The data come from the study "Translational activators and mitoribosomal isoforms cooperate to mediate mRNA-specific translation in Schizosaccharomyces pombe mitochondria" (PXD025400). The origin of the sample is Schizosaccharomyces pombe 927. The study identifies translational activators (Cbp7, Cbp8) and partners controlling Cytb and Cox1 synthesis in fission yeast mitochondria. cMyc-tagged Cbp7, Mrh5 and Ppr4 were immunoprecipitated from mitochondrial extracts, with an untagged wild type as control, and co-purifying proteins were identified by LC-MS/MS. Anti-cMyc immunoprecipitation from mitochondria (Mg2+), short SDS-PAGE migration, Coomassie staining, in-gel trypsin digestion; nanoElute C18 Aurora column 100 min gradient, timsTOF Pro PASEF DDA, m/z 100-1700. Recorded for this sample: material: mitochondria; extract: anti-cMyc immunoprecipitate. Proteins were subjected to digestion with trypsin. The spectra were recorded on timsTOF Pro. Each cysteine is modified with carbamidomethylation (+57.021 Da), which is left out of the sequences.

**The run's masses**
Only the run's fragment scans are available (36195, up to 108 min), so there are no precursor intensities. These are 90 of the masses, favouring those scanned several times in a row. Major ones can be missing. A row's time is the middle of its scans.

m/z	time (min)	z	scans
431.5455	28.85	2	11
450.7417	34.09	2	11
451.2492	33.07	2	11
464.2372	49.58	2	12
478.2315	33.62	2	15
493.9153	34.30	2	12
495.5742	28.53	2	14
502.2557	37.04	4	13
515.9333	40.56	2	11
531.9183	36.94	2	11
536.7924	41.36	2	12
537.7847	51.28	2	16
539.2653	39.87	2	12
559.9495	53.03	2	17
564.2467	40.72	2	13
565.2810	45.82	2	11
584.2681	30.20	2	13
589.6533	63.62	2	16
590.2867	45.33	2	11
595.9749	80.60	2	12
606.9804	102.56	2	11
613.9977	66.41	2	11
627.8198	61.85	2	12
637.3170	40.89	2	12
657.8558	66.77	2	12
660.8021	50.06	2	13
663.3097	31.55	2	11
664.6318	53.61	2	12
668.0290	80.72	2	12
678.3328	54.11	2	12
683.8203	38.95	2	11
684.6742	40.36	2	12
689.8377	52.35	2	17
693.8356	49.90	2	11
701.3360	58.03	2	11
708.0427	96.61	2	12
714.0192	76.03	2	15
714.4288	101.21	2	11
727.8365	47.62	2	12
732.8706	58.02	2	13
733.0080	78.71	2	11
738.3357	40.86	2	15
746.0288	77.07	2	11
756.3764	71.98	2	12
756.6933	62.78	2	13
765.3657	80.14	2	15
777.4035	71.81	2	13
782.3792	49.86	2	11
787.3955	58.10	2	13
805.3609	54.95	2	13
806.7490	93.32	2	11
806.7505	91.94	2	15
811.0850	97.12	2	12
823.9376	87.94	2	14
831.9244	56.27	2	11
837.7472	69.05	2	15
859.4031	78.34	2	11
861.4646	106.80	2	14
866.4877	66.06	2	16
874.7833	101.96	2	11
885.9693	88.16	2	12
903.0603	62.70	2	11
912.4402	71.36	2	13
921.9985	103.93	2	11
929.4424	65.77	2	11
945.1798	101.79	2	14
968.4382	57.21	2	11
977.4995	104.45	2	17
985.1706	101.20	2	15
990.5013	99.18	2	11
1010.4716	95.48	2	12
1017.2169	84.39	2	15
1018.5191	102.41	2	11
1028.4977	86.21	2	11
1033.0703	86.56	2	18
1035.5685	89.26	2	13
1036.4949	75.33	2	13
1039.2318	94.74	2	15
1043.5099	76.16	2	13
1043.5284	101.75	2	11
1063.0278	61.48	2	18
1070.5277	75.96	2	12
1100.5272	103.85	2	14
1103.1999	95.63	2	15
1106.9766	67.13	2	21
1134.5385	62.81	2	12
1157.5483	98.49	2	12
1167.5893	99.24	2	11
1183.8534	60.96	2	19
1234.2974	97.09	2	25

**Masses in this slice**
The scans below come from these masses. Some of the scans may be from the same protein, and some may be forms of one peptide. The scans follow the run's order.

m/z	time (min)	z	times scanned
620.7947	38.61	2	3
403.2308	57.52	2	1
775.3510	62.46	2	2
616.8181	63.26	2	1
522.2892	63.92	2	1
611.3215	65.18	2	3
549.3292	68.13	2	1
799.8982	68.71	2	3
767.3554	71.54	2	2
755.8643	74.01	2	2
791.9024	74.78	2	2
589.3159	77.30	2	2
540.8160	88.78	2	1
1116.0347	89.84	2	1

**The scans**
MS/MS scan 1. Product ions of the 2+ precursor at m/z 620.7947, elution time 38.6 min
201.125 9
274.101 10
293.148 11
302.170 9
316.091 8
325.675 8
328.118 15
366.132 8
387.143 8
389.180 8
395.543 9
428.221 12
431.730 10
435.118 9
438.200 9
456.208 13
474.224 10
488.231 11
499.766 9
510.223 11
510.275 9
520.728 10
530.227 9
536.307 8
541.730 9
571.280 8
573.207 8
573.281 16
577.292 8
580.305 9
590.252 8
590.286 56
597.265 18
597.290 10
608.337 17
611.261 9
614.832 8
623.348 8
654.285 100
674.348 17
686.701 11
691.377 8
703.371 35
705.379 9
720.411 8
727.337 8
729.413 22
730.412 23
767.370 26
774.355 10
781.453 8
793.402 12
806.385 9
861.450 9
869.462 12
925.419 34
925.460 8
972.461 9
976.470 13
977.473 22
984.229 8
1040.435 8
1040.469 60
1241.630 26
ID: SIDGTIGTSM[+15.9949]SR
Match probability: 90%
Source protein: Triacylglycerol lipase ptl2 (ptl2, O14115)
Explained peaks: 201.13 (b2) | 274.10 (DGT internal) | 456.21 (b5-H2O) | 474.22 (b5) | 520.73 (y10^2) | 590.29 (y6-CH4SO) | 597.27 (y5) | 654.29 (y6) | 703.37 (y7-CH4SO) | 767.37 (y7) | 976.47 (y10-CH4SO) | 1040.47 (y10)

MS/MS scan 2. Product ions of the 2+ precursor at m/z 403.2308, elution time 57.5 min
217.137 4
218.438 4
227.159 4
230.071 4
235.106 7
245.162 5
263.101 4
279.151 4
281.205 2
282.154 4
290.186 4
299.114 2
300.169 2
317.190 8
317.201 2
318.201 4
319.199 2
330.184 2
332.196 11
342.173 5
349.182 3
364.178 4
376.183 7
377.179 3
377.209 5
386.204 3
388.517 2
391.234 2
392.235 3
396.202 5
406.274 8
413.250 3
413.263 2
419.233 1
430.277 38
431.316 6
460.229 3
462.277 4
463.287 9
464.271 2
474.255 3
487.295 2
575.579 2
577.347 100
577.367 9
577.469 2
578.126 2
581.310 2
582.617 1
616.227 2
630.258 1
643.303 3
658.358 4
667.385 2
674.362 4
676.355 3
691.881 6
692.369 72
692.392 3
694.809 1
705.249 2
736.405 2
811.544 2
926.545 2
ID: LDFIAAR
Match probability: 99%
Source protein: Triacylglycerol lipase ptl2 (ptl2, O14115)
Explained peaks: 235.11 (DF-CO internal) | 263.10 (DF internal) | 300.17 (y3-NH3) | 317.19 (y3) | 332.20 (FIA internal) | 376.18 (b3) | 413.25 (y4-NH3) | 430.28 (y4) | 577.35 (y5) | 674.36 (y6-H2O) | 692.37 (y6)

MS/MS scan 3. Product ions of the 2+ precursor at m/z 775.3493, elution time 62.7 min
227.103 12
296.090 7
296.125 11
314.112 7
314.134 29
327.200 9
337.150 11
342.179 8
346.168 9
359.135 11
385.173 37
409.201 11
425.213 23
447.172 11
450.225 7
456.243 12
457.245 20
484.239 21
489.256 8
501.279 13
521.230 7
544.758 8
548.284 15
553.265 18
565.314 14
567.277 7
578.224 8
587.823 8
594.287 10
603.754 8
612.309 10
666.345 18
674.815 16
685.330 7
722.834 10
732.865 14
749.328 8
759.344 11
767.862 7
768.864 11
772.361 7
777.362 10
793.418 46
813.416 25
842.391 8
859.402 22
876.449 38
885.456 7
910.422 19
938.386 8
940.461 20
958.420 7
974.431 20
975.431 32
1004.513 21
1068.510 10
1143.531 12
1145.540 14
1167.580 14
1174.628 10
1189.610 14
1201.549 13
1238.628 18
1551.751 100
ID: SNFGGIDSSM[+15.9949]LYSR
Match probability: 90%
Source protein: Triacylglycerol lipase ptl2 (ptl2, O14115)
Explained peaks: 425.21 (y3) | 674.82 (y12^2) | 685.33 (y5) | 722.83 (y13-H2O^2) | 772.36 (y6) | 859.40 (y7) | 910.42 (y8-CH4SO) | 974.43 (y8) | 1201.55 (y11)

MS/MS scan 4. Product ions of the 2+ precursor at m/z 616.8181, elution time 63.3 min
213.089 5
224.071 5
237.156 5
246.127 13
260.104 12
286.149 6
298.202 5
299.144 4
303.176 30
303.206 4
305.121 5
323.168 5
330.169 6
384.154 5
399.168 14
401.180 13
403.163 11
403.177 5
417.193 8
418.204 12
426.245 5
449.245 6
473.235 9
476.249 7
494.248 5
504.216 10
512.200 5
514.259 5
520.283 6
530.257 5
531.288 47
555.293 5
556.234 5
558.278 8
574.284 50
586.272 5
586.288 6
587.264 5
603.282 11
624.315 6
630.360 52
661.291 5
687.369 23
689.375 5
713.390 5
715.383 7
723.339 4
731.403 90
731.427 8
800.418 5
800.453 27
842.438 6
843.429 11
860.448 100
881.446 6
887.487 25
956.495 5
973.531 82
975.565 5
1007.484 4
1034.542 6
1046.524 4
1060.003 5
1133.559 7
ID: VCLETVIDQR
Match probability: 99%
Source protein: Triacylglycerol lipase ptl2 (ptl2, O14115)
Explained peaks: 260.10 (b2) | 286.15 (y2-NH3) | 303.18 (y2) | 401.18 (y3-NH3) | 403.16 (CLE internal) | 418.20 (y3) | 504.22 (CLET internal) | 514.26 (y4-NH3) | 531.29 (y4) | 558.28 (y9-H2O^2) | 603.28 (b5) | 630.36 (y5) | 713.39 (y6-H2O) | 731.40 (y6) | 842.44 (y7-H2O) | 843.43 (y7-NH3) | 860.45 (y7) | 956.50 (y8-NH3) | 973.53 (y8) | 1133.56 (y9)
Probably co-isolated: EAFSLITNDPK [z=2] - 473.24 (y4) | 574.28 (y5) | 687.37 (y6) | 800.45 (y7) | 887.49 (y8)

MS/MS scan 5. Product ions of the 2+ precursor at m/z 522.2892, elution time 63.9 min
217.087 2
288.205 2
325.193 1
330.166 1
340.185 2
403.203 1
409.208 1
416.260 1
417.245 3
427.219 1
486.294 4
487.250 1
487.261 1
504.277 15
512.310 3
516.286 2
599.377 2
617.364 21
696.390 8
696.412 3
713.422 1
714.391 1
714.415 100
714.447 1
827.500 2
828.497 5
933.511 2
ID: TDIPLSELR
Match probability: 99%
Source protein: Triacylglycerol lipase ptl2 (ptl2, O14115)
Explained peaks: 288.21 (y2) | 330.17 (b3) | 409.21 (b4-H2O) | 417.25 (y3) | 427.22 (b4) | 487.25 (y4-NH3) | 504.28 (y4) | 617.36 (y5) | 714.42 (y6) | 827.50 (y7)

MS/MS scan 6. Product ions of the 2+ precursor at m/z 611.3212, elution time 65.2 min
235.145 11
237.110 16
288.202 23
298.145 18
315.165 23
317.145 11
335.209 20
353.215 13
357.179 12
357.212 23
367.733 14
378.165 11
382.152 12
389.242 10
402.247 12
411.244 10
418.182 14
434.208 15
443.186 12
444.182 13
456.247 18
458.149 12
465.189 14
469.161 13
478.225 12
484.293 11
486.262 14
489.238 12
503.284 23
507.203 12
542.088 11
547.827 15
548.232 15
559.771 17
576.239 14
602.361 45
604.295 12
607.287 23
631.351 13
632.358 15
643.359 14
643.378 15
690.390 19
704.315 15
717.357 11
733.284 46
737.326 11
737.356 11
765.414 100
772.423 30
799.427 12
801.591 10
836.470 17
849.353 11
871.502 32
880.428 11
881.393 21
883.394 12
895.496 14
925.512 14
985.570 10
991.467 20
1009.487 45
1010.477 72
ID: LVEDYVNELK
Match probability: 99%
Source protein: Triacylglycerol lipase ptl2 (ptl2, O14115)
Explained peaks: 357.18 (NEL internal) | 378.17 (DYV internal) | 389.24 (y3) | 456.25 (VNEL internal) | 486.26 (y4-NH3) | 503.28 (y4) | 602.36 (y5) | 765.41 (y6) | 991.47 (y8-H2O) | 1009.49 (y8)

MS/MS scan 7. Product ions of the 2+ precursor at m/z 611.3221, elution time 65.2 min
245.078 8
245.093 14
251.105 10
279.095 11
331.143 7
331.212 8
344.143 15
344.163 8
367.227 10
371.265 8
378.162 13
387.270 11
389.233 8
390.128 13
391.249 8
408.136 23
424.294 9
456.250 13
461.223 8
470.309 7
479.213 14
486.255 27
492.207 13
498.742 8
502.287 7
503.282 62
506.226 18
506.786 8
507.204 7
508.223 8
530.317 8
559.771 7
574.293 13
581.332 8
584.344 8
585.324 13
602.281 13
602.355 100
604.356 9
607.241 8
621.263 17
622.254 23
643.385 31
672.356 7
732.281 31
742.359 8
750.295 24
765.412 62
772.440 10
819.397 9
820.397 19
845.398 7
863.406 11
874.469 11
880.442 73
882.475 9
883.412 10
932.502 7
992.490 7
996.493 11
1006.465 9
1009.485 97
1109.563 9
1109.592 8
The same precursor as scan 6 and at about the same time. Recurring here: scan 6's y4, y5, y6 and y8.
ID: LVEDYVNELK
Match probability: 99%
Source protein: Triacylglycerol lipase ptl2 (ptl2, O14115)
Explained peaks: 245.08 (ED internal) | 251.11 (DY-CO internal) | 279.10 (DY internal) | 344.14 (VED internal) | 486.26 (y4-NH3) | 492.21 (DYVN internal) | 503.28 (y4) | 506.23 (YVNE internal) | 584.34 (y5-H2O) | 585.32 (y5-NH3) | 602.28 (b5-H2O) | 602.36 (y5) | 765.41 (y6) | 863.41 (y7-NH3) | 880.44 (y7) | 1009.49 (y8)

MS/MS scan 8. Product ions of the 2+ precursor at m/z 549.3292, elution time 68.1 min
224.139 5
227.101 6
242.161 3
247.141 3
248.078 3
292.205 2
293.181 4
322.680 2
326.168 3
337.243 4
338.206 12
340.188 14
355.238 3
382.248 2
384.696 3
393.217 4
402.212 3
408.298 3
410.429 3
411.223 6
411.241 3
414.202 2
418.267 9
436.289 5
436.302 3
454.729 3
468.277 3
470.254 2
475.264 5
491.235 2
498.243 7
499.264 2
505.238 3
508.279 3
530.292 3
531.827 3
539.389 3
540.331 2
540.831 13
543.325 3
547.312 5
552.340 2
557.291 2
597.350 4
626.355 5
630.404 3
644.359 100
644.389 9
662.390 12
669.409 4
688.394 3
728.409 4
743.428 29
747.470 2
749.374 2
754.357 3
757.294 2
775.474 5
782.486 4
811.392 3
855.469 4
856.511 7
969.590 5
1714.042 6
ID: QLLVPELASK
Match probability: 99%
Source protein: Triacylglycerol lipase ptl2 (ptl2, O14115)
Explained peaks: 224.14 (b2-H2O) | 227.10 (PE internal) | 322.68 (y6^2) | 326.17 (VPE internal) | 338.21 (b3-NH3) | 340.19 (PEL internal) | 355.24 (b3) | 411.22 (PELA internal) | 418.27 (y4) | 436.29 (b4-H2O) | 530.29 (y5-NH3) | 540.33 (prec-H2O^2) | 547.31 (y5) | 626.36 (y6-H2O) | 644.36 (y6) | 662.39 (b6-H2O) | 743.43 (y7) | 775.47 (b7-H2O) | 856.51 (y8) | 969.59 (y9)

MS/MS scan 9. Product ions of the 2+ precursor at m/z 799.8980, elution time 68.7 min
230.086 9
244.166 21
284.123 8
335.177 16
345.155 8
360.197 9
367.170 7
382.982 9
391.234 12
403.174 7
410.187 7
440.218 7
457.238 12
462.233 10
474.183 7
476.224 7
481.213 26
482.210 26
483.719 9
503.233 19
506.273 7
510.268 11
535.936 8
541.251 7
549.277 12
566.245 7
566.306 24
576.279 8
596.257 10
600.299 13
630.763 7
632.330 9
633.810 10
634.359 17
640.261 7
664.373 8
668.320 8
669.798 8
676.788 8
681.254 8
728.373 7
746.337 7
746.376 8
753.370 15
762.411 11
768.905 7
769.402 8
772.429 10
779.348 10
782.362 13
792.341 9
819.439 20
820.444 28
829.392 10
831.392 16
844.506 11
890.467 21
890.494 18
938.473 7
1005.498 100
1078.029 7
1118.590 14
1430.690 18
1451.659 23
ID: LGYM[+15.9949]IDAGQAATFPK
Match probability: 99%
Source protein: Triacylglycerol lipase ptl2 (ptl2, O14115)
Explained peaks: 244.17 (y2) | 391.23 (y3) | 481.21 (b4) | 576.28 (b5-H2O) | 634.36 (y6) | 762.41 (y7) | 819.44 (y8) | 890.47 (y9) | 1005.50 (y10) | 1118.59 (y11)

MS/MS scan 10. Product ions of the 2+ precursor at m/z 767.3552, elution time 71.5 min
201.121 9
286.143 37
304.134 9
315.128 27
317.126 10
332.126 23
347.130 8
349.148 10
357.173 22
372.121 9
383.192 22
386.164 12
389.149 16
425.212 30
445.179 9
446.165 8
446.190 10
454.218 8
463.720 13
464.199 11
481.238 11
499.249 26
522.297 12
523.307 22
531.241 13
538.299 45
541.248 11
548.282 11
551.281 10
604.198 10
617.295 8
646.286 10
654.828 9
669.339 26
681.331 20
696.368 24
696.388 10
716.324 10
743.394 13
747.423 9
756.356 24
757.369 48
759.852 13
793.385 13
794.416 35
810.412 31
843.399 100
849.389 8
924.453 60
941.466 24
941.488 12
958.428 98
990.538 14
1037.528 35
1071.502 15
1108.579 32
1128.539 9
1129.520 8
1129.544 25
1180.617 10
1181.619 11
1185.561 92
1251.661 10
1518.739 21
Relative to scan 3, this peptide measures about 15.99 Da lighter. Shared peaks include scan 3's y3. Shifted by that mass: that scan's y5 to 669.34, y7 to 843.40, y8 to 958.43, y11 to 1185.56.
ID: SNFGGIDSSMLYSR
Match probability: 99%
Source protein: Triacylglycerol lipase ptl2 (ptl2, O14115)
Explained peaks: 332.13 (b3-NH3) | 349.15 (b3) | 389.15 (b4-NH3) | 425.21 (y3) | 445.18 (b5-H2O) | 446.17 (b5-NH3) | 538.30 (y4) | 669.34 (y5) | 843.40 (y7) | 958.43 (y8) | 1071.50 (y9) | 1128.54 (y10) | 1185.56 (y11)

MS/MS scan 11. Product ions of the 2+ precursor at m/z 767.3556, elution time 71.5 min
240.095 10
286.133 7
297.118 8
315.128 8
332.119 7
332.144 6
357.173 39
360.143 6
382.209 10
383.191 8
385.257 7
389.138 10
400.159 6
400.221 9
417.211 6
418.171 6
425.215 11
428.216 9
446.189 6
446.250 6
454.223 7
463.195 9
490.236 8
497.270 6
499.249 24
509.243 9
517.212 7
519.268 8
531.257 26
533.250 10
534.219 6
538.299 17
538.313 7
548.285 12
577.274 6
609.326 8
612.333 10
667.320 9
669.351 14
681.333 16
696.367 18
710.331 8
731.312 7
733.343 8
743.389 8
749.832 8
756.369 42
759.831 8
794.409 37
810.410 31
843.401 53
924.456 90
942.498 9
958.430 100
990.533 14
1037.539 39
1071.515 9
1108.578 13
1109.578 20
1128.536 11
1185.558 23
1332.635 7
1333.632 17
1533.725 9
Same precursor as scan 10 and at about the same time. Recurring here: that scan's y3, y4, y7, y8, y9, y10 and y11.
ID: SNFGGIDSSMLYSR
Match probability: 99%
Source protein: Triacylglycerol lipase ptl2 (ptl2, O14115)
Explained peaks: 425.22 (y3) | 463.20 (b5) | 538.30 (y4) | 756.37 (y6) | 843.40 (y7) | 958.43 (y8) | 1071.52 (y9) | 1128.54 (y10) | 1185.56 (y11) | 1332.64 (y12)

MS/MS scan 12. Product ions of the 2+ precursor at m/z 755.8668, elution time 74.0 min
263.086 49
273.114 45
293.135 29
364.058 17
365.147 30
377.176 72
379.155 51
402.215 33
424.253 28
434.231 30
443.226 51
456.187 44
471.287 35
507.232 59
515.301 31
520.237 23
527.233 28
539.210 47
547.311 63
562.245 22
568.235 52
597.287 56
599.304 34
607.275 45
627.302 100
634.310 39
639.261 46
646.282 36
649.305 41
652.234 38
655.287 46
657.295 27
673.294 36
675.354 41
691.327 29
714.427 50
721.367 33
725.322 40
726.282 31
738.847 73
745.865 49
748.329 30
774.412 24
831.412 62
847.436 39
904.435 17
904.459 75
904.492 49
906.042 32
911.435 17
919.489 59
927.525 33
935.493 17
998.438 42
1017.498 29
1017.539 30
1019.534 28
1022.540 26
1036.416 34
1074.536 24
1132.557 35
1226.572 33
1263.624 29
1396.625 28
ID: YQSDIGNWLDATK
Match probability: 99%
Source protein: Triacylglycerol lipase ptl2 (ptl2, O14115)
Explained peaks: 434.23 (y4) | 547.31 (y5) | 607.28 (b5) | 646.28 (b6-H2O) | 847.44 (y7) | 904.46 (y8) | 1017.54 (y9) | 1132.56 (y10)

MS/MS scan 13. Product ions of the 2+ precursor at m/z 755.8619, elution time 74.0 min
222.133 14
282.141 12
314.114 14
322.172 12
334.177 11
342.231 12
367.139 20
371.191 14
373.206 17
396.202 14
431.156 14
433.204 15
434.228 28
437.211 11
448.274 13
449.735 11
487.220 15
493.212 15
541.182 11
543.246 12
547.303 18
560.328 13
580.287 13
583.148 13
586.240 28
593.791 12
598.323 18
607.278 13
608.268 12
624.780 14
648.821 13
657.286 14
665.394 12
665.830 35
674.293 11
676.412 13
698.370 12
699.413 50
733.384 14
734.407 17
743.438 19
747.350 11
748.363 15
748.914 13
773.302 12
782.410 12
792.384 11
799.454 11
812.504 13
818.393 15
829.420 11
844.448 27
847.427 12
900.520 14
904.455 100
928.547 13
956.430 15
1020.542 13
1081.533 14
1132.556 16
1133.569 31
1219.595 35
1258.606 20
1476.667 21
The same precursor as scan 12 and at about the same time. Recurring here: scan 12's b5, y4, y5, y7, y8 and y10.
ID: YQSDIGNWLDATK
Match probability: 99%
Source protein: Triacylglycerol lipase ptl2 (ptl2, O14115)
Explained peaks: 434.23 (y4) | 547.30 (y5) | 607.28 (b5) | 665.83 (y12-NH3^2) | 733.38 (y6) | 747.35 (prec-NH3^2) | 829.42 (y7-H2O) | 847.43 (y7) | 904.46 (y8) | 1132.56 (y10) | 1219.60 (y11)

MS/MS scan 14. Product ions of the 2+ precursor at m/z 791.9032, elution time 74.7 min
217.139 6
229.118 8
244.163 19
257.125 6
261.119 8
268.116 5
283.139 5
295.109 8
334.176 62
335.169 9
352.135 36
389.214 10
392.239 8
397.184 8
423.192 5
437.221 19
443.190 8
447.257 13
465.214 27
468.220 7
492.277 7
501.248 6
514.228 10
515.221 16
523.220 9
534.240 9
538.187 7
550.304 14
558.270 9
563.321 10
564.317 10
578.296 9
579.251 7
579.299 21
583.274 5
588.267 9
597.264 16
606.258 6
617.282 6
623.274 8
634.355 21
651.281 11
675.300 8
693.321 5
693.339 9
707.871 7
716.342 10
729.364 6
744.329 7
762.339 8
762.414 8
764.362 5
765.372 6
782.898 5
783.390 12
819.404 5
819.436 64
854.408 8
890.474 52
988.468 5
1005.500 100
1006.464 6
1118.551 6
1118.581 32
Against scan 9, this peptide measures about 15.99 Da lighter. Recurring here: that scan's y2, y6, y7, y8, y9, y10 and y11. Shifted by that mass: that scan's b4 to 465.21.
ID: LGYMIDAGQAATFPK
Match probability: 99%
Source protein: Triacylglycerol lipase ptl2 (ptl2, O14115)
Explained peaks: 229.12 (ID internal) | 244.16 (y2) | 257.13 (AGQ internal) | 295.11 (YM internal) | 334.18 (b3) | 437.22 (y9-NH3^2) | 465.21 (b4) | 492.28 (y4) | 523.22 (YMID internal) | 550.30 (a5) | 563.32 (y5) | 578.30 (b5) | 634.36 (y6) | 693.32 (b6) | 762.41 (y7) | 764.36 (b7) | 782.90 (prec-H2O^2) | 783.39 (prec-NH3^2) | 819.44 (y8) | 890.47 (y9) | 988.47 (y10-NH3) | 1005.50 (y10) | 1118.58 (y11)

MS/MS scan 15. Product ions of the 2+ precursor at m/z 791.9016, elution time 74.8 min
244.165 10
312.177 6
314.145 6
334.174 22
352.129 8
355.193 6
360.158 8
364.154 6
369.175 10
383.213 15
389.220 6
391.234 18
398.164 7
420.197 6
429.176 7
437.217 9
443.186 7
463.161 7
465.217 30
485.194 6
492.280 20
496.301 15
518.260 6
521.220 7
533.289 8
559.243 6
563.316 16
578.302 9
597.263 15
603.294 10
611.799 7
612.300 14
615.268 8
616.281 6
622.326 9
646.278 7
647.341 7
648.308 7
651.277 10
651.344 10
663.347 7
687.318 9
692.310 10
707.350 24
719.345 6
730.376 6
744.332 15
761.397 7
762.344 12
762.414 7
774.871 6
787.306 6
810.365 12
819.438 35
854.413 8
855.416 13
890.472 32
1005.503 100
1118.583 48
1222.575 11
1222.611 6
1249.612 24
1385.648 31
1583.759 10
The same precursor as scan 14 and at about the same time. Shared peaks include scan 14's y2, y4, y5, y7, y8, y9, y10 and y11.
ID: LGYMIDAGQAATFPK
Match probability: 99%
Source protein: Triacylglycerol lipase ptl2 (ptl2, O14115)
Explained peaks: 244.17 (y2) | 334.17 (b3) | 360.16 (MID internal) | 391.23 (y3) | 465.22 (b4) | 492.28 (y4) | 563.32 (y5) | 578.30 (b5) | 762.41 (y7) | 819.44 (y8) | 890.47 (y9) | 1005.50 (y10) | 1118.58 (y11) | 1249.61 (y12)

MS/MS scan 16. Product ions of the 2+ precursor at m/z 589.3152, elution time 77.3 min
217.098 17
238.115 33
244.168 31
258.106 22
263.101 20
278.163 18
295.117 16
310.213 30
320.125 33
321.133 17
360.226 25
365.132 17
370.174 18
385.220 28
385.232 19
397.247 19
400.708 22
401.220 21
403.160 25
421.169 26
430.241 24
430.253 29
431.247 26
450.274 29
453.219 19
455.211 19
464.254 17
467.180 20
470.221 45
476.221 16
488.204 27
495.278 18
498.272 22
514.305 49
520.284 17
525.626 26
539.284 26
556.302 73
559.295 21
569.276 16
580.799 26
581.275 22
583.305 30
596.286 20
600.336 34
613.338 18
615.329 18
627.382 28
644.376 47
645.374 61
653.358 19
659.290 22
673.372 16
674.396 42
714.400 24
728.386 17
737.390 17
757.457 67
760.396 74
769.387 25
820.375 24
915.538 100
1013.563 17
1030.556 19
ID: FDGTITIWPK
Match probability: 99%
Source protein: Triacylglycerol lipase ptl2 (ptl2, O14115)
Explained peaks: 244.17 (y2) | 263.10 (b2) | 320.13 (b3) | 401.22 (TIW internal) | 403.16 (b4-H2O) | 421.17 (b4) | 430.24 (y3) | 498.27 (TIWP internal) | 514.31 (ITIW internal) | 580.80 (prec-NH3^2) | 644.38 (y5) | 757.46 (y6) | 915.54 (y8) | 1030.56 (y9)

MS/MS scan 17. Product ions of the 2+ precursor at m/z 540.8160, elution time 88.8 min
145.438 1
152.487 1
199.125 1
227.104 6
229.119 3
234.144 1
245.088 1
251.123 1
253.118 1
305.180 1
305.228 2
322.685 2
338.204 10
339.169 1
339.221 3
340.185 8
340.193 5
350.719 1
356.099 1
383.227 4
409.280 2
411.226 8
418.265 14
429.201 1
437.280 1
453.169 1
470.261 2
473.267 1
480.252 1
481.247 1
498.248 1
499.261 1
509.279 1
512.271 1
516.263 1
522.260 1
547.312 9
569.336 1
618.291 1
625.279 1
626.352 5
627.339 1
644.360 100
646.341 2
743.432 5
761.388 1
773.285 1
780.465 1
Against scan 8, the neutral mass is about 17.03 Da lighter. Shared peaks include that scan's y4, y5, y6, y6^2 and y7. Moved by the same mass: that scan's b3 to 338.20.
ID: [-17.0265]-QLLVPELASK
Match probability: 99%
Source protein: Triacylglycerol lipase ptl2 (ptl2, O14115)
Explained peaks: 227.10 (PE internal) | 234.14 (y2) | 305.18 (y3) | 322.69 (y6^2) | 338.20 (b3) | 340.19 (PEL internal) | 409.28 (a4) | 411.23 (PELA internal) | 418.27 (y4) | 437.28 (b4) | 547.31 (y5) | 626.35 (y6-H2O) | 627.34 (y6-NH3) | 644.36 (y6) | 646.34 (b6-NH3) | 743.43 (y7)

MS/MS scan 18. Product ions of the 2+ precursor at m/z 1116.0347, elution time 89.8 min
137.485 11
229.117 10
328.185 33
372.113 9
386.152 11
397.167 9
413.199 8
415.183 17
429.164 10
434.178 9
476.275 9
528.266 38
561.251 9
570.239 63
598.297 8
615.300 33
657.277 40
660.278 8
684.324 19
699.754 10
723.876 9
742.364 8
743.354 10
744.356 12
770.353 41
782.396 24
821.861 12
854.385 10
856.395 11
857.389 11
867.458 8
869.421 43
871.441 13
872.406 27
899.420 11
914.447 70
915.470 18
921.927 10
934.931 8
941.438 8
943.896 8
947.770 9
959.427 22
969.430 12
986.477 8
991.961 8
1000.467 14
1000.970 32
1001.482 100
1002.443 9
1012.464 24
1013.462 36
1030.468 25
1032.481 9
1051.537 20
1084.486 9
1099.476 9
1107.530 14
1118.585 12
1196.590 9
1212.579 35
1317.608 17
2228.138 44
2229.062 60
ID: GDIEISQESASISPEDIDIVN
Match probability: 90%
Source protein: Triacylglycerol lipase ptl2 (ptl2, O14115)
Explained peaks: 229.12 (DI internal) | 328.19 (y3-NH3) | 397.17 (b4-H2O) | 415.18 (b4) | 429.16 (SPED internal) | 528.27 (b5) | 570.24 (PEDID internal) | 615.30 (b6) | 743.35 (b7) | 854.39 (b8-H2O) | 872.41 (b8) | 914.45 (y8) | 959.43 (b9) | 1001.48 (y9) | 1012.46 (b10-H2O) | 1030.47 (b10) | 1099.48 (b11-H2O) | 1107.53 (prec-NH3^2) | 1212.58 (b12-H2O) | 1317.61 (b13)

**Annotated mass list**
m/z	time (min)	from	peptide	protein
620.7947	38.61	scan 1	SIDGTIGTSM[+15.9949]SR	ptl2
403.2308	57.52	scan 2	LDFIAAR	ptl2
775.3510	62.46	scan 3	SNFGGIDSSM[+15.9949]LYSR	ptl2
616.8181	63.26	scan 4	VCLETVIDQR	ptl2
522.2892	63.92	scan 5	TDIPLSELR	ptl2
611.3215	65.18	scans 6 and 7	LVEDYVNELK	ptl2
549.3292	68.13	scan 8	QLLVPELASK	ptl2
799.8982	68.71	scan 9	LGYM[+15.9949]IDAGQAATFPK	ptl2
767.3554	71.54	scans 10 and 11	SNFGGIDSSMLYSR	ptl2
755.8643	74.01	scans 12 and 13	YQSDIGNWLDATK	ptl2
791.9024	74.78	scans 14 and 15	LGYMIDAGQAATFPK	ptl2
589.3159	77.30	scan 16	FDGTITIWPK	ptl2
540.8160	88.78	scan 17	[-17.0265]-QLLVPELASK	ptl2
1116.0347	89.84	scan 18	GDIEISQESASISPEDIDIVN	ptl2

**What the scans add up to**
- Scans 1, 2, 3, 4, 5, 6, 7, 8, 9, 10, 11, 12, 13, 14, 15, 16, 17 and 18: 11 peptides of Triacylglycerol lipase ptl2 (ptl2, O14115). These scans cover residues 188-201, 209-228, 303-325, 434-442, 528-537, 555-576 and 598-630 of its 630 residues.